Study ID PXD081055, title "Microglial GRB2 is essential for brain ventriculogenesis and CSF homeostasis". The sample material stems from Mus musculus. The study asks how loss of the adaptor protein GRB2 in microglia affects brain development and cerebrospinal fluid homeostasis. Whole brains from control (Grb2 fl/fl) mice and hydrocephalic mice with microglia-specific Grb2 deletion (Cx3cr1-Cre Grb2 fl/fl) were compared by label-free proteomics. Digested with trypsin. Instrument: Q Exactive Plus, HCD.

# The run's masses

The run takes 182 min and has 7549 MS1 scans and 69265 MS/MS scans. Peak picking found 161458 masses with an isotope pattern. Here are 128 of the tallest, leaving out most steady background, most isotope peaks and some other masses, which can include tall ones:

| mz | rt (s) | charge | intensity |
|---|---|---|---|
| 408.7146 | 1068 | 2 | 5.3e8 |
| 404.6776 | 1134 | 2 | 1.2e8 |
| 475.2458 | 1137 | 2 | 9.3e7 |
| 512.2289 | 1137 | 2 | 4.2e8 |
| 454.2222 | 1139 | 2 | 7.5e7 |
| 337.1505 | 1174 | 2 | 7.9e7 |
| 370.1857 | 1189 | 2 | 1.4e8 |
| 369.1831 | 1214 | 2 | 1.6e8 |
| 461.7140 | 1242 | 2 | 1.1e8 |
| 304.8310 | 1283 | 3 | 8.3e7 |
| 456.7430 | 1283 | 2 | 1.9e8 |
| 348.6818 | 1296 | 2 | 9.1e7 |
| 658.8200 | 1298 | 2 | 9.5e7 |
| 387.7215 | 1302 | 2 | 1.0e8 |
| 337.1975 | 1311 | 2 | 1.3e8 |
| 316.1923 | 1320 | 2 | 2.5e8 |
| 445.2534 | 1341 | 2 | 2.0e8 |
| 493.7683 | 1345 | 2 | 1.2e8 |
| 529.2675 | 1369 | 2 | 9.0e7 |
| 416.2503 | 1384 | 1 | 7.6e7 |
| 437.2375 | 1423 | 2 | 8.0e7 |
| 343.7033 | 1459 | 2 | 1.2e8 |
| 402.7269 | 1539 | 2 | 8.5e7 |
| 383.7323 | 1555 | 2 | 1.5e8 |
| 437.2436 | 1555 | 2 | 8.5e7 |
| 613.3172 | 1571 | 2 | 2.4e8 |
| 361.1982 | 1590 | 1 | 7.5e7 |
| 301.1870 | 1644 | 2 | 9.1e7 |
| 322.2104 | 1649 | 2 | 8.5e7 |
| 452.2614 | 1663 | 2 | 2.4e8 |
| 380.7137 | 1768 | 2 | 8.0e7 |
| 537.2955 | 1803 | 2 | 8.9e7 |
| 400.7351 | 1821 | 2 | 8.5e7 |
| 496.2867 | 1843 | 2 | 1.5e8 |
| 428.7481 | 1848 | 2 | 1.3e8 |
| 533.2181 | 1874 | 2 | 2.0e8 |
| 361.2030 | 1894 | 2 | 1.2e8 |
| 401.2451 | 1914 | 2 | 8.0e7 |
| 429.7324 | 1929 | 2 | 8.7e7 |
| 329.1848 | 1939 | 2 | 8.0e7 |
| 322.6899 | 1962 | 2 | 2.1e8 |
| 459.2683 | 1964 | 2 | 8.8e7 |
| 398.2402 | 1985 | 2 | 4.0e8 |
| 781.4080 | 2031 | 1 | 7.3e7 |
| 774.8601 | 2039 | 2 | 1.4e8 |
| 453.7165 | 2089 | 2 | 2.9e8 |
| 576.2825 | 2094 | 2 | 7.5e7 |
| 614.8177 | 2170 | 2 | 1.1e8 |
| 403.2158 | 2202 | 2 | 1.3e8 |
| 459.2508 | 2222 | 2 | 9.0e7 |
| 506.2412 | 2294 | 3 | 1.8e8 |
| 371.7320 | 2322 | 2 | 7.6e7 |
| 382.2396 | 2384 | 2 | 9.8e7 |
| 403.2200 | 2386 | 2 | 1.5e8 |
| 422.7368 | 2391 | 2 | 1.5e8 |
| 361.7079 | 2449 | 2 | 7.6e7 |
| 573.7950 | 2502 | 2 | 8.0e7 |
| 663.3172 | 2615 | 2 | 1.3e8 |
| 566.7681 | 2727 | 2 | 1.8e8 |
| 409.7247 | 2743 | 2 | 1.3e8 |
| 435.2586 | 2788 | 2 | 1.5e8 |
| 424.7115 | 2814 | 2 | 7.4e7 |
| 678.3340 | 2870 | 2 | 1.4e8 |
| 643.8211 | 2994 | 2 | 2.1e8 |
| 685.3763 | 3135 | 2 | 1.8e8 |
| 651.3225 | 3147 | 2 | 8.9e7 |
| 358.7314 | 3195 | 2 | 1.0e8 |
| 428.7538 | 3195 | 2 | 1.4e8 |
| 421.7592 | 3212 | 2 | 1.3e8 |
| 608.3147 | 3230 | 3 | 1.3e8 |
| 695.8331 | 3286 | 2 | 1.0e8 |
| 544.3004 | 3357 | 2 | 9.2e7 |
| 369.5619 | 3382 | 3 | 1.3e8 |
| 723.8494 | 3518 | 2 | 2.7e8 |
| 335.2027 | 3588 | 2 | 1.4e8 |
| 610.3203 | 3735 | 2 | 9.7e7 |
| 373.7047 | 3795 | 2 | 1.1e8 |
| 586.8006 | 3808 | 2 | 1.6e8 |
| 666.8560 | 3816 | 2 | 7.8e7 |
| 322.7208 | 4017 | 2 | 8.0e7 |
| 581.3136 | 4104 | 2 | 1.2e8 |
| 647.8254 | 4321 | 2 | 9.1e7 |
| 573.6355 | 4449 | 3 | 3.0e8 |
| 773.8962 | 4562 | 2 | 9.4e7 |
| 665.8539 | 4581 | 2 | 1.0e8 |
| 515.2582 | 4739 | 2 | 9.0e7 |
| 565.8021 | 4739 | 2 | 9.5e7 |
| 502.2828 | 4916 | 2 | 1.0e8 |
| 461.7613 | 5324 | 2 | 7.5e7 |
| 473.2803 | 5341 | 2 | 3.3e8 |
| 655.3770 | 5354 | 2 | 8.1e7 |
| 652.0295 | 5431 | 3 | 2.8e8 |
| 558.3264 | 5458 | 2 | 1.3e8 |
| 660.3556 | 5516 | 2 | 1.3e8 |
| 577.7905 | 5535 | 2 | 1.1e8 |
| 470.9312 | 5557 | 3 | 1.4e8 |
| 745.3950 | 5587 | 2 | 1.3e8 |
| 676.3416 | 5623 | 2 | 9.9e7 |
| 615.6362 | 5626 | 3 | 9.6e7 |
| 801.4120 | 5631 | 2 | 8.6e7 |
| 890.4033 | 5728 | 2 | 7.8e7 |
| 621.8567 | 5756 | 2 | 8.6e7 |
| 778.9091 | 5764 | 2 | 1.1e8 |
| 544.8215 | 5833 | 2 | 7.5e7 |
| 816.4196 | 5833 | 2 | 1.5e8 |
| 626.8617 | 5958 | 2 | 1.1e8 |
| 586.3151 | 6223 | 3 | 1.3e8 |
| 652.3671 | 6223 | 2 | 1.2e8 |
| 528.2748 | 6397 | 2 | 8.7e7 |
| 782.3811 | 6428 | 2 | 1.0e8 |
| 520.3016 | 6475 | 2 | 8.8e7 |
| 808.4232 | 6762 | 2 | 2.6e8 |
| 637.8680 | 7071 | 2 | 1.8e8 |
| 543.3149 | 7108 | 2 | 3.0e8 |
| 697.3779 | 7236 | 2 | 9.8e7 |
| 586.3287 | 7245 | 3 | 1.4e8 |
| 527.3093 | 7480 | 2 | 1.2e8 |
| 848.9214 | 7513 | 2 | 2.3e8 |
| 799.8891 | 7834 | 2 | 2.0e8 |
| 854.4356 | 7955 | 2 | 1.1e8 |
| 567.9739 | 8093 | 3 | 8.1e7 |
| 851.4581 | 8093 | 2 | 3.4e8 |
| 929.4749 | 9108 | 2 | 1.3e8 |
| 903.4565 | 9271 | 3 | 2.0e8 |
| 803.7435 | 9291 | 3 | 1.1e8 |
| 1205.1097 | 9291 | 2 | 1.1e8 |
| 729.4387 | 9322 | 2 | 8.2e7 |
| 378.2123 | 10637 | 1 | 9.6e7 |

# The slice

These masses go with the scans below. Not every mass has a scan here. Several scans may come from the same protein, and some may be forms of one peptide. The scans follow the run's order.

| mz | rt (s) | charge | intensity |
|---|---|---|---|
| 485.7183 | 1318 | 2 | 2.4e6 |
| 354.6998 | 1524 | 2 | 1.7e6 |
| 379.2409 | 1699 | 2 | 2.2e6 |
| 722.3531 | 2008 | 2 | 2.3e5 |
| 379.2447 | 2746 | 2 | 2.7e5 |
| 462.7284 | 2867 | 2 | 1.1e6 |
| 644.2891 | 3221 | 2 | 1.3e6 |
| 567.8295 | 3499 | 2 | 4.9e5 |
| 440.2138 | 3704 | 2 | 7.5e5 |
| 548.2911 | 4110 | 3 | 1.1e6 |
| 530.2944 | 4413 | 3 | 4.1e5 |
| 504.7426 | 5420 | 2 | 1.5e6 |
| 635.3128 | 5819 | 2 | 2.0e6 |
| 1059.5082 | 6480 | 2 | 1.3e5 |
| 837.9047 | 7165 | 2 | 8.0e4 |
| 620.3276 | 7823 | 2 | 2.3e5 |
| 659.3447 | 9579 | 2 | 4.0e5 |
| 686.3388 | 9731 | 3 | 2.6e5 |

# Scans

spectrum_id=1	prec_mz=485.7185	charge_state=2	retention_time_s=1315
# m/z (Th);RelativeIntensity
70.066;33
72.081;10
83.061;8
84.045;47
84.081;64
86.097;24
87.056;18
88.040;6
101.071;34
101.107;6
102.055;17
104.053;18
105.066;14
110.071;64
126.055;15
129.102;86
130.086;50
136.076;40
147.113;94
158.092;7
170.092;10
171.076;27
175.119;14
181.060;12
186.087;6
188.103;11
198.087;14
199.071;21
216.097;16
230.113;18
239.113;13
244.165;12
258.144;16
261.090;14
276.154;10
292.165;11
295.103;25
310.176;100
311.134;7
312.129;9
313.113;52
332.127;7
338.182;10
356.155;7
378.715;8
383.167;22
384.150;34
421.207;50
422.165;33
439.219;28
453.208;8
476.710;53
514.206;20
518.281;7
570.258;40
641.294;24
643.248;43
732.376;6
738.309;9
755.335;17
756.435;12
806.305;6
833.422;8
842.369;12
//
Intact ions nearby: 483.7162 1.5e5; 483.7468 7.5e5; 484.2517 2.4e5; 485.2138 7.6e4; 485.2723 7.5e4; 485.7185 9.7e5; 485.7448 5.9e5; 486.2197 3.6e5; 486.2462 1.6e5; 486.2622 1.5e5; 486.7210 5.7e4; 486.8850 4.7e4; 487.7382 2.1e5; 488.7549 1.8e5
Leading candidate: QSNAMEYK
Confidence: high
Protein: Calnexin (Canx, P35564)
Explained peaks: imm(E-H2O) 84.05; imm(K-NH3) 84.08; imm(N) 87.06; a1+ 101.07; imm(K) 101.11; imm(E) 102.06; imm(M) 104.05; y1-H2O+ 129.10; y1-NH3+ 130.09; imm(Y) 136.08; y1+ 147.11; int. NA-CO 158.09; int. NA 186.09; a2+ 188.10; b2-H2O+ 198.09; b2-NH3+ 199.07; b2+ 216.10; int. ME 261.09; y2-H2O+ 292.17; y2+ 310.18; b3-H2O+ 312.13; b3-NH3+ 313.11; int. AME 332.13; b4-H2O+ 383.17; b4-NH3+ 384.15; y3-H2O+ 421.21; y3+ 439.22; precursor-H2O++ 476.71; b5-H2O+ 514.21; y4+ 570.26; y5+ 641.29; b6-H2O+ 643.25; y6-NH3+ 738.31; y6+ 755.34; b7-H2O+ 806.31; y7+ 842.37
Further peaks fit a co-eluting peptide: HTVDIEEK (2+, m/z 485.75): b2+ 239.11; y2+ 276.15; b3+ 338.18; b4+ 453.21; y4+ 518.28; y6+ 732.38; y7+ 833.42

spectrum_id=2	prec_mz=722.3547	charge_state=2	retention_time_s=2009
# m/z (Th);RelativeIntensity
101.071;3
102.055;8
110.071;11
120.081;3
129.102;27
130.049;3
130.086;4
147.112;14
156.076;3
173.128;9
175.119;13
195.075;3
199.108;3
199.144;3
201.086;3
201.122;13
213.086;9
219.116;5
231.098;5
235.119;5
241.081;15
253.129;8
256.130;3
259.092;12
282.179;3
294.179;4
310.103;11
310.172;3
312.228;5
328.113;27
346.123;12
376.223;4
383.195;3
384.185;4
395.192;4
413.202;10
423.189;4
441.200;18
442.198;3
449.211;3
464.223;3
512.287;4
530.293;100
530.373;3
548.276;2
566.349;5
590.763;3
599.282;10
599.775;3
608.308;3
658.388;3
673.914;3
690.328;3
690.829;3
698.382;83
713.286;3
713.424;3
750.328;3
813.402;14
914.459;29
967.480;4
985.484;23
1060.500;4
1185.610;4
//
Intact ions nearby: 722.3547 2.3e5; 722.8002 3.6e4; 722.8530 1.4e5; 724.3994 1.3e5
Leading candidate: EESLATDPAPGTQK
Confidence: high
Protein: Isoform 7 of PALM2-AKAP2 fusion protein (Pakap, O54931-7)
Explained peaks: imm(Q) 101.07; a1+ 102.06; y1-H2O+ 129.10; y1-NH3+ 130.09; y1+ 147.11; int. SL-CO 173.13; int. SL 201.12; int. DP 213.09; a2+ 231.10; b2-H2O+ 241.08; int. PGT 256.13; b2+ 259.09; b3-H2O+ 328.11; b3+ 346.12; y3+ 376.22; int. PGTQ 384.19; b4-H2O+ 441.20; y5-H2O+ 512.29; y5+ 530.29; y7+ 698.38; y8+ 813.40; y9+ 914.46; y10-H2O+ 967.48; y10+ 985.48; y12+ 1185.61

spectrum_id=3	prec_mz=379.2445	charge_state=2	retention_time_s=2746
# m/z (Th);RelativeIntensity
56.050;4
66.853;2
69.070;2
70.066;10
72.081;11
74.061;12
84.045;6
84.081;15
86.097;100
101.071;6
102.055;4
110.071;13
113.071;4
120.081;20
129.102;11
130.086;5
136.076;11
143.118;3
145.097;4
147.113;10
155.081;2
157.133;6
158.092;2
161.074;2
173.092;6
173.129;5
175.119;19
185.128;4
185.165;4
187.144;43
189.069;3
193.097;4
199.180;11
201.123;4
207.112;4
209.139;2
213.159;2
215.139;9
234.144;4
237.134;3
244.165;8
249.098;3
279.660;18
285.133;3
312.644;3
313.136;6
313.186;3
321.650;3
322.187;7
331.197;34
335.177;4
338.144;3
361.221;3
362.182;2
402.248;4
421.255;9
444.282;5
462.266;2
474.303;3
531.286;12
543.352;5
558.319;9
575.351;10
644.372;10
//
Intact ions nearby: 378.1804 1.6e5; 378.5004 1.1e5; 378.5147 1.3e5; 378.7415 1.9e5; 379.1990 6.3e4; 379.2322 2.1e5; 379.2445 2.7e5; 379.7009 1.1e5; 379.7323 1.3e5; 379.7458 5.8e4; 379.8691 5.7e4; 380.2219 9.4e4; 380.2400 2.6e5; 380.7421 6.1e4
Leading candidate: TLVIPSK
Confidence: high
Protein: Inner nuclear membrane protein Man1 (Lemd3, Q9WU40)
Explained peaks: imm(P) 70.07; imm(V) 72.08; a1+ 74.06; imm(K-NH3) 84.08; imm(L/I) 86.10; y1-H2O+ 129.10; y1-NH3+ 130.09; y1+ 147.11; int. LV-CO 185.17; a2+ 187.14; int. LV 213.16; b2+ 215.14; y2+ 234.14; y3-H2O+ 313.19; y3+ 331.20; y4+ 444.28; y5+ 543.35

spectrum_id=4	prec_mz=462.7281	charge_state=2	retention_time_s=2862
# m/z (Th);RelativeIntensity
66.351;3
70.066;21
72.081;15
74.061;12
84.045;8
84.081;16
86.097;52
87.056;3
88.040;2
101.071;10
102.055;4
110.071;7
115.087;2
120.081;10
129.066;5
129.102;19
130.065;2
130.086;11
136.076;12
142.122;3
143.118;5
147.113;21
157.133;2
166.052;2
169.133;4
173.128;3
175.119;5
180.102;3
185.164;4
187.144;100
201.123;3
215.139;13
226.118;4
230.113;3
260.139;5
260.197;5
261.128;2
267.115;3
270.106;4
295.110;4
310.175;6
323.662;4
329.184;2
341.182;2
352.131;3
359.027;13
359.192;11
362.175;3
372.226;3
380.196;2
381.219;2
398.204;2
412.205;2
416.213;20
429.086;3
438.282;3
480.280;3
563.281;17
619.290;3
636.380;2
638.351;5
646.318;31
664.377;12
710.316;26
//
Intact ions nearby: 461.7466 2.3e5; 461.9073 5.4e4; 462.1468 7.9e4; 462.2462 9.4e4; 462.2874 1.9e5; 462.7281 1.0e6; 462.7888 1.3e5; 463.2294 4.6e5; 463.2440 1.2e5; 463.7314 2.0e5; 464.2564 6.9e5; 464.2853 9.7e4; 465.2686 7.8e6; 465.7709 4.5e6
Leading candidate: TIM(ox)FGPDK
Confidence: high
Protein: Calnexin (Canx, P35564) (or a close relative)
Explained peaks: imm(P) 70.07; a1+ 74.06; imm(K-NH3) 84.08; imm(L/I) 86.10; imm(D) 88.04; imm(F) 120.08; y1-H2O+ 129.10; y1-NH3+ 130.09; y1+ 147.11; a2+ 187.14; b2+ 215.14; int. IM(ox) 261.13; int. M(ox)F-CO 267.12; int. GPD 270.11; int. M(ox)F 295.11; y3-H2O+ 341.18; int. M(ox)FG 352.13; y3+ 359.19; b3+ 362.18; y4-H2O+ 398.20; y7++ 412.21; y4+ 416.21; y5+ 563.28; y6-CH4SO+ 646.32; y6+ 710.32

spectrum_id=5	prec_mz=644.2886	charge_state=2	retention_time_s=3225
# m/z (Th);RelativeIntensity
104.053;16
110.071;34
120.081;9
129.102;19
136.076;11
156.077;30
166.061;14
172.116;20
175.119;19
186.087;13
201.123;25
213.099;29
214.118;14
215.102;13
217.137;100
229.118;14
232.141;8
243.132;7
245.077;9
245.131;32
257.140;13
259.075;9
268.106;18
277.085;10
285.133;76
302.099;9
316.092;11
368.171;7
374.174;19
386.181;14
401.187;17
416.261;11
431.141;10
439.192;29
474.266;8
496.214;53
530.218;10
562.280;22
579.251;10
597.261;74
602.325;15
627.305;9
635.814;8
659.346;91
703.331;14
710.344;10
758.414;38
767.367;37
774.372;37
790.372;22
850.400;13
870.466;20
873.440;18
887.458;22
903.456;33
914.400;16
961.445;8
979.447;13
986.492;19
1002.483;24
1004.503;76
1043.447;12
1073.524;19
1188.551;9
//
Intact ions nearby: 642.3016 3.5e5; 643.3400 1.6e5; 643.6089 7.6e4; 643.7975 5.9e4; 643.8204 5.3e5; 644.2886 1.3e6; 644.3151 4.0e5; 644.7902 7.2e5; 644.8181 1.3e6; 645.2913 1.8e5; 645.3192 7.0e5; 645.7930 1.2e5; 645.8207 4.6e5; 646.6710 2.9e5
Leading candidate: MLENFFSEDR
Confidence: fairly high
Protein: Olfactory receptor (Or5k1, E9QAT7)
Explained peaks: imm(M) 104.05; imm(F) 120.08; y1+ 175.12; a2+ 217.14; b2+ 245.13; b3+ 374.17; y7+ 914.40; y8+ 1043.45
Further peaks fit a co-eluting peptide: FHTITTSYYR (2+, m/z 644.82): b2+ 285.13; b3+ 386.18; y6+ 790.37; y7+ 903.46; y8+ 1004.50

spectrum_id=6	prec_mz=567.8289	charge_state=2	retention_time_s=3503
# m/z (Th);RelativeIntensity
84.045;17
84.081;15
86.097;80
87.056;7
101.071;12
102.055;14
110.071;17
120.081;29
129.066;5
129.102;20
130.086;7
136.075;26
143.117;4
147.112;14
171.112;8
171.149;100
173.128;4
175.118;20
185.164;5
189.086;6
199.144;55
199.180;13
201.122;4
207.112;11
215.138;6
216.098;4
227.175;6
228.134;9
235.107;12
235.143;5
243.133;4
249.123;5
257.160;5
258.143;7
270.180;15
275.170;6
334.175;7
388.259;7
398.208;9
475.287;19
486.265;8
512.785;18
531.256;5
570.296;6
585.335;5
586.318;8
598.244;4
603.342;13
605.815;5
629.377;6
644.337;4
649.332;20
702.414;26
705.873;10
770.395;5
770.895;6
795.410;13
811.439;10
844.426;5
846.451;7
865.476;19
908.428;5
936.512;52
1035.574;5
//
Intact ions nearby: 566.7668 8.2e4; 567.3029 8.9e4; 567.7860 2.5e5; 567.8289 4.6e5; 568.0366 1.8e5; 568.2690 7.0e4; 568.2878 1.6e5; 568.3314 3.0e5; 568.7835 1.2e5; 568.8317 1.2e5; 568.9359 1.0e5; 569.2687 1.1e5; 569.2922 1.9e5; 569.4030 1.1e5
Leading candidate: VVAYVQSLQK
Confidence: high
Protein: Geranylgeranyl transferase type-2 subunit beta (Rabggtb, P53612)
Explained peaks: imm(Q-NH3) 84.05; imm(K-NH3) 84.08; imm(L/I) 86.10; imm(Q) 101.07; y1-H2O+ 129.10; y1-NH3+ 130.09; imm(Y) 136.08; int. VA-CO 143.12; y1+ 147.11; int. VA 171.11; a2+ 171.15; int. SL-CO 173.13; b2+ 199.14; int. SL 201.12; int. AY-CO 207.11; int. QS 216.10; int. VQ 228.13; int. AY 235.11; y2-H2O+ 257.16; y2-NH3+ 258.14; b3+ 270.18; y2+ 275.17; int. VAY 334.18; y3+ 388.26; y4+ 475.29; y5-H2O+ 585.34; y5-NH3+ 586.32; y5+ 603.34; y6+ 702.41; y7+ 865.48; y8+ 936.51; y9+ 1035.57

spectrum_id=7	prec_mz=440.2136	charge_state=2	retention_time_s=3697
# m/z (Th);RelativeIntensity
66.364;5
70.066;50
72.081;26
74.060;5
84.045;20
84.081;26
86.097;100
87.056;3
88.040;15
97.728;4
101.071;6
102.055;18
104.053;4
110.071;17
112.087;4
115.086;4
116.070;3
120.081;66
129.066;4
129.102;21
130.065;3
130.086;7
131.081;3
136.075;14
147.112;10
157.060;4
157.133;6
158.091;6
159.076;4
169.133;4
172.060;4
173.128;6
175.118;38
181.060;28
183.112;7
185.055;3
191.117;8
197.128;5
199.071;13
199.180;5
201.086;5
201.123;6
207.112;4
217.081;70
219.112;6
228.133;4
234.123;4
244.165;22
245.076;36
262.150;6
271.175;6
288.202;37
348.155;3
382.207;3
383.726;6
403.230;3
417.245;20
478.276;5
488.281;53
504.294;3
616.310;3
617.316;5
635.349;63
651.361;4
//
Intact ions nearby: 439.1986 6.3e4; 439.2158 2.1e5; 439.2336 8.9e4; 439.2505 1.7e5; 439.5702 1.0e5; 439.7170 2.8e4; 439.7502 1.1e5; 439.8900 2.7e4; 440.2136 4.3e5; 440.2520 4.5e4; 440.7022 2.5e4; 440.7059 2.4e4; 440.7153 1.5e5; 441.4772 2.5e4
Leading candidate: DEFAELR
Confidence: high
Protein: Dual specificity calcium/calmodulin-dependent 3',5'-cyclic nucleotide phosphodiesterase 1B (Pde1b, Q01065)
Explained peaks: imm(E-H2O) 84.05; imm(L/I) 86.10; a1+ 88.04; imm(E) 102.06; imm(R-NH3) 112.09; imm(F) 120.08; y1-NH3+ 158.09; y1+ 175.12; int. FA-CO 191.12; int. AE 201.09; a2+ 217.08; int. FA 219.11; b2+ 245.08; y2-NH3+ 271.18; y2+ 288.20; int. EFA 348.16; y3+ 417.25; y4+ 488.28; y5+ 635.35

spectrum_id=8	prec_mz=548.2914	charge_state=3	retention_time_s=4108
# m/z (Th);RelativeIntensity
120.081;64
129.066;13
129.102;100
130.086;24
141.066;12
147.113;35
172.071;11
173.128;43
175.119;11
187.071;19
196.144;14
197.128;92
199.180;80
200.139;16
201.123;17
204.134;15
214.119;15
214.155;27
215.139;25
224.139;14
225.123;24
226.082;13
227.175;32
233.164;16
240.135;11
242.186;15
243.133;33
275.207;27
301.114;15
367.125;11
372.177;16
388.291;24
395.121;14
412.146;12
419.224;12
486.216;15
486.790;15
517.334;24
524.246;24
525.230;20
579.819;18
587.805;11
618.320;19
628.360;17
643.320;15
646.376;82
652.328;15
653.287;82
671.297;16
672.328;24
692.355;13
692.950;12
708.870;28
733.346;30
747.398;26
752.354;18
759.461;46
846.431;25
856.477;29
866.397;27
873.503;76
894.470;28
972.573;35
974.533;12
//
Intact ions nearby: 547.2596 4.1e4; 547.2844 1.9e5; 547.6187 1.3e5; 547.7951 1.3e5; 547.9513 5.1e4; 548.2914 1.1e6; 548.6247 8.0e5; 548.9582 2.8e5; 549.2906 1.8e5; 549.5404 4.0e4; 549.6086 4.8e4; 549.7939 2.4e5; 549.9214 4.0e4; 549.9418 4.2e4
Leading candidate: QLENGEVNIEELKK
Confidence: high
Protein: Dual specificity calcium/calmodulin-dependent 3',5'-cyclic nucleotide phosphodiesterase 1B (Pde1b, Q01065)
Explained peaks: y1-H2O+ 129.10; y1-NH3+ 130.09; y1+ 147.11; int. NG 172.07; int. GE 187.07; int. VN 214.12; a2+ 214.16; int. LE-CO 215.14; b2-H2O+ 224.14; b2-NH3+ 225.12; int. LK 242.19; int. LE 243.13; y2+ 275.21; int. ENG 301.11; int. IEE 372.18; y3+ 388.29; int. NIEE 486.22; y8++ 486.79; y4+ 517.33; b5-H2O+ 524.25; b5-NH3+ 525.23; y10++ 579.82; y5-H2O+ 628.36; y5+ 646.38; b6-H2O+ 653.29; b6+ 671.30; y12-H2O++ 692.36; b7-H2O+ 752.35; y6+ 759.46; y7-NH3+ 856.48; b8-H2O+ 866.40; y7+ 873.50; y8+ 972.57

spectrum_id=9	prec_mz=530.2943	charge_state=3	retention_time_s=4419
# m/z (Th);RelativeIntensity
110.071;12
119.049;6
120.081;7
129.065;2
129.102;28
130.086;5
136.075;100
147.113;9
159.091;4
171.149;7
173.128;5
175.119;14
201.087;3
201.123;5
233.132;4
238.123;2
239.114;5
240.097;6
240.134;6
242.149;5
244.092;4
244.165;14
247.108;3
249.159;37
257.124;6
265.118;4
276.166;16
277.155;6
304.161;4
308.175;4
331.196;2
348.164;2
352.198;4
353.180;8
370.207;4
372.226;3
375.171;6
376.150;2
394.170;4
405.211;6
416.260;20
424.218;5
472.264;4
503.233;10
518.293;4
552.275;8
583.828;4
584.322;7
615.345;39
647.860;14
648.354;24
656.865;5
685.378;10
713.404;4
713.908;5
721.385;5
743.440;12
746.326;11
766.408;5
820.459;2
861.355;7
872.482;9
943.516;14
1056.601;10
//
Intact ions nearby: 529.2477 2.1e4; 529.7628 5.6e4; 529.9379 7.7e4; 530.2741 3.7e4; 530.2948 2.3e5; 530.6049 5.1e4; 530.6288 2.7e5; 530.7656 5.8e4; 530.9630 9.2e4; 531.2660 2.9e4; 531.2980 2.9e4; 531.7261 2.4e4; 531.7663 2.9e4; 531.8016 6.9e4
Leading candidate: YLQQLAEKPLETR
Confidence: high
Protein: AMP deaminase 2 (Ampd2, Q9DBT5)
Explained peaks: imm(Y) 136.08; y1+ 175.12; int. AE 201.09; int. LQ 242.15; a2+ 249.16; int. QQ 257.12; y2+ 276.17; b2+ 277.16; y5++ 308.18; int. LQQ 370.21; y6++ 372.23; b3+ 405.21; y8++ 472.26; y4+ 518.29; b10-H2O++ 583.83; b10-NH3++ 584.32; y5+ 615.35; y11-H2O++ 647.86; b11-H2O++ 648.35; y11++ 656.87; y12++ 713.40; y12++ 13C 713.91; y6+ 743.44; y7+ 872.48; y8+ 943.52; y9+ 1056.60
Further peaks fit a co-eluting peptide: HLDHYTVYNLSPK (3+, m/z 529.60): y1+ 147.11; y2+ 244.17; y3+ 331.20; b4+ 503.23; y6+ 721.39; y7+ 820.46

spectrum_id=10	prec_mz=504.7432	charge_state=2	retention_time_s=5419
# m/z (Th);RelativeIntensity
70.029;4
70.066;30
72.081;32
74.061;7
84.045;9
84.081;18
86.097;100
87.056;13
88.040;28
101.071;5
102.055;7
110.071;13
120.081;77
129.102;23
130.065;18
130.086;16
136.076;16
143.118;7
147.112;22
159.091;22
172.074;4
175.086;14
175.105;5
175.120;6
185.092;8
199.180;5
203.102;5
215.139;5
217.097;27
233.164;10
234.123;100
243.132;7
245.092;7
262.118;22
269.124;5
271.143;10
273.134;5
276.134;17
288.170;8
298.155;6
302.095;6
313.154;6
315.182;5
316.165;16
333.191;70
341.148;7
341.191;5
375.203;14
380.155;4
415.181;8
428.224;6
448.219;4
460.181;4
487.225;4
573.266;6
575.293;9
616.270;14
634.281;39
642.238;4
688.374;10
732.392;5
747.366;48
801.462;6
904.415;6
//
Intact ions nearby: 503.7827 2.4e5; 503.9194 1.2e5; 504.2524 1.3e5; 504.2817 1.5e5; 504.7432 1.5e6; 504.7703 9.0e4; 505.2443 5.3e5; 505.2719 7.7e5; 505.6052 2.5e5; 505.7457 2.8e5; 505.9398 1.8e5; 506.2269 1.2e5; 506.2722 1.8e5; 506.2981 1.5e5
Leading candidate: NFLEGDWK
Confidence: high
Protein: Endophilin-B2 (Sh3glb2, Q8R3V5)
Explained peaks: imm(E-H2O) 84.05; imm(K-NH3) 84.08; imm(L/I) 86.10; a1+ 87.06; imm(D) 88.04; imm(E) 102.06; imm(F) 120.08; y1-H2O+ 129.10; y1-NH3+ 130.09; y1+ 147.11; imm(W) 159.09; int. LE-CO 215.14; a2+ 234.12; int. LE 243.13; b2-NH3+ 245.09; b2+ 262.12; int. EGD 302.10; y2-H2O+ 315.18; y2-NH3+ 316.17; y2+ 333.19; b3+ 375.20; int. LEGD 415.18; y3+ 448.22; y4-H2O+ 487.23; y5-H2O+ 616.27; y5+ 634.28; y6+ 747.37

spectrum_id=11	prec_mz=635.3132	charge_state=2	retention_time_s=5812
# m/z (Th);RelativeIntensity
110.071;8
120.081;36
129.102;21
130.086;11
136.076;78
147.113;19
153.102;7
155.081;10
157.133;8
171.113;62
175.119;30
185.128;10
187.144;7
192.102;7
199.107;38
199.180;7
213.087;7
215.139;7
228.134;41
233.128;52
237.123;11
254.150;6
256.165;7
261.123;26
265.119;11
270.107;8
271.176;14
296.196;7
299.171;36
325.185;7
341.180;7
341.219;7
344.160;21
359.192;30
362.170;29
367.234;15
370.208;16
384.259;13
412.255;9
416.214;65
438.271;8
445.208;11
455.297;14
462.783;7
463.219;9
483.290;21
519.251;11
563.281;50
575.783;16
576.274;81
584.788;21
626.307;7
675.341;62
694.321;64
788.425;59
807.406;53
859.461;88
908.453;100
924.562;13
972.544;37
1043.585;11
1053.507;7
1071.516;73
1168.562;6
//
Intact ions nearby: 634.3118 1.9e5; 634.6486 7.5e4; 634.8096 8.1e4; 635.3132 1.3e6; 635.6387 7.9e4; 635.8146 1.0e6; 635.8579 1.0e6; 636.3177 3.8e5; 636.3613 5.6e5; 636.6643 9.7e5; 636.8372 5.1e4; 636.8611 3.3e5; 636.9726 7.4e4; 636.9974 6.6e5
Against scan 4, this peptide measures about 345.17 Da heavier. The peaks in common include scan 4's y1+, y3+, y4+ and y5+. Moved by the same mass, divided by the ion's charge: that scan's y7++ to 584.79 (y10++ here).
Leading candidate: TPYTIMFGPDK
Confidence: high
Protein: Calnexin (Canx, P35564)
Explained peaks: imm(F) 120.08; y1-H2O+ 129.10; y1-NH3+ 130.09; imm(Y) 136.08; y1+ 147.11; int. GP 155.08; a2+ 171.11; int. TI-CO 187.14; b2+ 199.11; int. PD 213.09; int. TI 215.14; int. PY-CO 233.13; int. YT-CO 237.12; int. PY 261.12; int. YT 265.12; int. GPD 270.11; y3-H2O+ 341.18; b3-H2O+ 344.16; y3+ 359.19; b3+ 362.17; y4+ 416.21; b4-H2O+ 445.21; b4+ 463.22; y5+ 563.28; y10-H2O++ 575.78; y10-NH3++ 576.27; y10++ 584.79; precursor-H2O++ 626.31; y6+ 694.32; y7+ 807.41; y8+ 908.45; y9-H2O+ 1053.51; y9+ 1071.52; y10+ 1168.56
Further peaks fit a co-eluting peptide: GGLALALVGTQDR (2+, m/z 635.86): y1+ 175.12; b3+ 228.13; b4+ 299.17; b5+ 412.26; b6+ 483.29; y4+ 519.25; y6+ 675.34; y7+ 788.43; y8+ 859.46; y9+ 972.54; y10+ 1043.59

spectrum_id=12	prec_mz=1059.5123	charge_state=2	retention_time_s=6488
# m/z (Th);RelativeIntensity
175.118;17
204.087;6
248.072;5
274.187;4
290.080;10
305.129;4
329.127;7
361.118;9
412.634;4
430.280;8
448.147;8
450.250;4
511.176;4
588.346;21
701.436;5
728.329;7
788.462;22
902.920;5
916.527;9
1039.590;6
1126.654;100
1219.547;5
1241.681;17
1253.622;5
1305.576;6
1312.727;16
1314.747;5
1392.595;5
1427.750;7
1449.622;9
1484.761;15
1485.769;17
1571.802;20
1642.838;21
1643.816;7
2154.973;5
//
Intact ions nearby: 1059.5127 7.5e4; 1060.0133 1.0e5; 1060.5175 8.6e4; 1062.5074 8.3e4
Leading candidate: VSC(cam)EASGDADPLQSLSAGVVR
Confidence: high
Protein: EKC/KEOPS complex subunit GON7 (Gon7, P0C8B4)
Explained peaks: y1+ 175.12; int. SC(cam) 248.07; y2+ 274.19; int. C(cam)E 290.08; b3-H2O+ 329.13; int. C(cam)EA 361.12; y4+ 430.28; int. SC(cam)EA 448.15; y6+ 588.35; y7+ 701.44; y8+ 788.46; y9+ 916.53; y11+ 1126.65; y12+ 1241.68; y13+ 1312.73; y14+ 1427.75; y15+ 1484.76; y15+ 13C 1485.77; y16+ 1571.80; y17+ 1642.84

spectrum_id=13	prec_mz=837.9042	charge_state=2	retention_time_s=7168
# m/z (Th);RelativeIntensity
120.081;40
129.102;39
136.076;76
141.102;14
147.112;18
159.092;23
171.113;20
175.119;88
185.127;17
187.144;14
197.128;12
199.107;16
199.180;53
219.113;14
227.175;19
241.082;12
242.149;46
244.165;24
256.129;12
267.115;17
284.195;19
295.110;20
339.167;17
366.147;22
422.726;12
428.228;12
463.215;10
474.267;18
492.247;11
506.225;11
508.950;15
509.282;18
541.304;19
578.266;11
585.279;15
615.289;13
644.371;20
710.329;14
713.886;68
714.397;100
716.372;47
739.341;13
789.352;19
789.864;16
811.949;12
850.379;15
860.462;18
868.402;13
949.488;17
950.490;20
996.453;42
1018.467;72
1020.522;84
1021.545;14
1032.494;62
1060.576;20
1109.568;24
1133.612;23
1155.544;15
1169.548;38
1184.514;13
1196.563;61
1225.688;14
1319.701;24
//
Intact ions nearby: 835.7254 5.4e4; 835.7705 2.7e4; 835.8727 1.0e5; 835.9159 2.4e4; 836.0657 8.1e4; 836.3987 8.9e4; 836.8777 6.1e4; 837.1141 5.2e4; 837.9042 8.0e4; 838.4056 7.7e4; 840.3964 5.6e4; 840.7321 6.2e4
Leading candidate: YMALSLQSFC(cam)PTTR
Confidence: fairly high
Protein: AMP deaminase 2 (Ampd2, Q9DBT5)
Explained peaks: imm(F) 120.08; imm(Y) 136.08; y1+ 175.12; a2+ 267.12; b2+ 295.11; b3+ 366.15; y4+ 474.27; y7-H2O+ 850.38; y7+ 868.40; y8+ 996.45; b10-NH3+ 1184.51; y10+ 1196.56

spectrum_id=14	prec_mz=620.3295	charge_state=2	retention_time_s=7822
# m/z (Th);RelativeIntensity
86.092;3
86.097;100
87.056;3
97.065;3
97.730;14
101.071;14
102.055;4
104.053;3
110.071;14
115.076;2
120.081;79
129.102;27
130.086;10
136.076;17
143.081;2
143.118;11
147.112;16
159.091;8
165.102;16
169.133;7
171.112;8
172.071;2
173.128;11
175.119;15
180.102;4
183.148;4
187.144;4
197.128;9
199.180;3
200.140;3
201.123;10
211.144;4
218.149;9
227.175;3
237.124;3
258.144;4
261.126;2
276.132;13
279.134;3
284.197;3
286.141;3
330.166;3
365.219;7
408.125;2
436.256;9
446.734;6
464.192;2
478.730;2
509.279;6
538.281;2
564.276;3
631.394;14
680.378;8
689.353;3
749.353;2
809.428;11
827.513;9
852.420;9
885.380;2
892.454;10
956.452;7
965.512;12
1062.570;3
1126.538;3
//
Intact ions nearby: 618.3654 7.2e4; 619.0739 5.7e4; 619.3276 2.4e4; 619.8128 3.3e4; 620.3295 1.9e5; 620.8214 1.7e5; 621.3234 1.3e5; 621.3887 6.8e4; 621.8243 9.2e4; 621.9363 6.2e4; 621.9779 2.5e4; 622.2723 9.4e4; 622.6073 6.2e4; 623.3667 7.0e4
Leading candidate: LGLM(ox)EMIAFAK
Confidence: high
Protein: Glycerol-3-phosphate dehydrogenase 1-like protein (Gpd1l, Q3ULJ0) (or a close relative)
Explained peaks: imm(L/I) 86.10; imm(E) 102.06; imm(M) 104.05; imm(F) 120.08; y1-H2O+ 129.10; y1-NH3+ 130.09; a2+ 143.12; y1+ 147.11; b2+ 171.11; y2-H2O+ 200.14; y2-NH3+ 201.12; y2+ 218.15; int. LM(ox) 261.13; b3+ 284.20; y3+ 365.22; int. M(ox)EM 408.13; y4+ 436.26; y8-CH4SO++ 446.73; y8++ 478.73; y6+ 680.38; y7+ 809.43; y8-CH4SO+ 892.45; y8+ 956.45; y10-CH4SO+ 1062.57

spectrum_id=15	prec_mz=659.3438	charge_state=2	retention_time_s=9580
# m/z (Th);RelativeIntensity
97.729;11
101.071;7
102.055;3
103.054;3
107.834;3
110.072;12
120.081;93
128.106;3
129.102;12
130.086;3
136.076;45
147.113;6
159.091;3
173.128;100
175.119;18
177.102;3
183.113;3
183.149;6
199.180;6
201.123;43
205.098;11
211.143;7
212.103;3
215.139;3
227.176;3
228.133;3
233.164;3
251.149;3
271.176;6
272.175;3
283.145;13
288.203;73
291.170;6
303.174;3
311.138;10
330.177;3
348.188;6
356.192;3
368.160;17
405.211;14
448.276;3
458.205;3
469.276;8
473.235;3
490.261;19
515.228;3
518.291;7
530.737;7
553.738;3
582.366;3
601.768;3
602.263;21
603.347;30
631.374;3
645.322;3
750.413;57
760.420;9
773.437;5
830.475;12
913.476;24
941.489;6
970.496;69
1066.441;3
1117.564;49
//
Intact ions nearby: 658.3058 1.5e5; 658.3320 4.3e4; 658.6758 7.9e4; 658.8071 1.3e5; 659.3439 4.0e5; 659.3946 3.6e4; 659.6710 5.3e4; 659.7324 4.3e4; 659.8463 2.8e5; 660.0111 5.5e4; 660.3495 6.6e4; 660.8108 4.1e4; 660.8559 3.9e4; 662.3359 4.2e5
Leading candidate: SLFGYFLSDLR
Confidence: high
Protein: Fructose-2,6-bisphosphatase TIGAR (Tigar, Q8BZA9)
Explained peaks: imm(F) 120.08; imm(Y) 136.08; a2+ 173.13; y1+ 175.12; int. FG-CO 177.10; b2-H2O+ 183.11; b2+ 201.12; int. FG 205.10; y2-NH3+ 271.18; int. YF-CO 283.15; y2+ 288.20; int. YF 311.14; b3-H2O+ 330.18; b3+ 348.19; int. FGY 368.16; b4+ 405.21; y4-NH3+ 473.24; y4+ 490.26; int. FGYF 515.23; y5+ 603.35; y6+ 750.41; y7+ 913.48; y8+ 970.50; y9+ 1117.56

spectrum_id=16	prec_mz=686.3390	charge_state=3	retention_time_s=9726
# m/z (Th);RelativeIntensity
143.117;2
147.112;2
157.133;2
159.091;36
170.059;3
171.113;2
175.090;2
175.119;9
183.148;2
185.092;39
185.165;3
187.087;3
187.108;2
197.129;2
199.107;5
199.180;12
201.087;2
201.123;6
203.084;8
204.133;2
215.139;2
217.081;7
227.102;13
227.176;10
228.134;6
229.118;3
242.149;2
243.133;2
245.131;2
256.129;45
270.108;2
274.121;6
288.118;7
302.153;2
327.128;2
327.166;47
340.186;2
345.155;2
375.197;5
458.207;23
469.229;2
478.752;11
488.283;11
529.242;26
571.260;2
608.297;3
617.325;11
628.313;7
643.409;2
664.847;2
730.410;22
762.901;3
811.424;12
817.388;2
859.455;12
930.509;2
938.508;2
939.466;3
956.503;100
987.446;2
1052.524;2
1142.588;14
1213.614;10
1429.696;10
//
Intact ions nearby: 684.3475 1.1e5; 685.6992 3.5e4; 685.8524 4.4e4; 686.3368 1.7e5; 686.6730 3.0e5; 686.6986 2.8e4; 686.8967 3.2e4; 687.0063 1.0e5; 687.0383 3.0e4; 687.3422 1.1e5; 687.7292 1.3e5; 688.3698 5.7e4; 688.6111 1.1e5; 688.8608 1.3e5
Leading candidate: (ac)-AAAAMAVSEAWPELELAER
Confidence: high
Protein: Leucine-rich repeat-containing protein 47 (Lrrc47, Q505F5)
Explained peaks: int. AV-CO 143.12; imm(W) 159.09; int. AV 171.11; int. AM-CO 175.09; y1+ 175.12; b2+ 185.09; int. VS 187.11; int. PE-CO 199.11; int. EA 201.09; int. AM 203.08; int. EL-CO 215.14; int. SE 217.08; int. PE 227.10; a3+ 228.13; int. EL 243.13; b3+ 256.13; int. SEA-H2O 270.11; int. AAM 274.12; int. SEA 288.12; int. MAV 302.15; b4+ 327.17; int. PEL 340.19; y3+ 375.20; b5+ 458.21; int. PELE 469.23; y8++ 478.75; y4+ 488.28; b6+ 529.24; y5+ 617.33; b7+ 628.31; y6+ 730.41; y7+ 859.46; y8+ 956.50; y9+ 1142.59; y10+ 1213.61; y12+ 1429.70

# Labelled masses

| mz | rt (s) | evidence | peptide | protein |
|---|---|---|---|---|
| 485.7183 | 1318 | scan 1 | QSNAMEYK | Canx |
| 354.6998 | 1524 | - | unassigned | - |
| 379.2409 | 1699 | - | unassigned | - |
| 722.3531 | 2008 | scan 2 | EESLATDPAPGTQK | Pakap |
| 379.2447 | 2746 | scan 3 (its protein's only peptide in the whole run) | TLVIPSK | Lemd3 (rests on one peptide) |
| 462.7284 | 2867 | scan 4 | TIM(ox)FGPDK | Canx (or a close relative) |
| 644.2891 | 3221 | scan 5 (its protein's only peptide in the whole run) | MLENFFSEDR | Or5k1 (rests on one peptide) |
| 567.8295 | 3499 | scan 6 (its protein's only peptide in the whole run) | VVAYVQSLQK | Rabggtb (rests on one peptide) |
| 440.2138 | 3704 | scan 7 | DEFAELR | Pde1b |
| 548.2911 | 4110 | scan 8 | QLENGEVNIEELKK | Pde1b |
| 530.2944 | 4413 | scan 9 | YLQQLAEKPLETR | Ampd2 |
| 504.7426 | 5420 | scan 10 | NFLEGDWK | Sh3glb2 |
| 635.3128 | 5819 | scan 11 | TPYTIMFGPDK | Canx |
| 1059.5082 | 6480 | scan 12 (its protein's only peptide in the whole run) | VSC(cam)EASGDADPLQSLSAGVVR | Gon7 (rests on one peptide) |
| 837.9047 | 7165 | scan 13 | YMALSLQSFC(cam)PTTR | Ampd2 |
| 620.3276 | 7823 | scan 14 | LGLM(ox)EMIAFAK | Gpd1l (or a close relative) |
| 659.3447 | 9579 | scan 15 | SLFGYFLSDLR | Tigar |
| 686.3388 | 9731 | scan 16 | (ac)-AAAAMAVSEAWPELELAER | Lrrc47 |

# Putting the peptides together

- Scans 1, 4 and 11: 3 peptides of Calnexin (Canx, P35564). These scans cover residues 184-194 and 509-516 of its 591 residues. 1 of the peptides could also come from a close relative.
- Scans 7 and 8: 2 peptides of Dual specificity calcium/calmodulin-dependent 3',5'-cyclic nucleotide phosphodiesterase 1B (Pde1b, Q01065). These scans cover residues 44-57 and 317-323 of its 535 residues.
- Scans 9 and 13: 2 peptides of AMP deaminase 2 (Ampd2, Q9DBT5). These scans cover residues 200-213 and 215-227 of its 824 residues.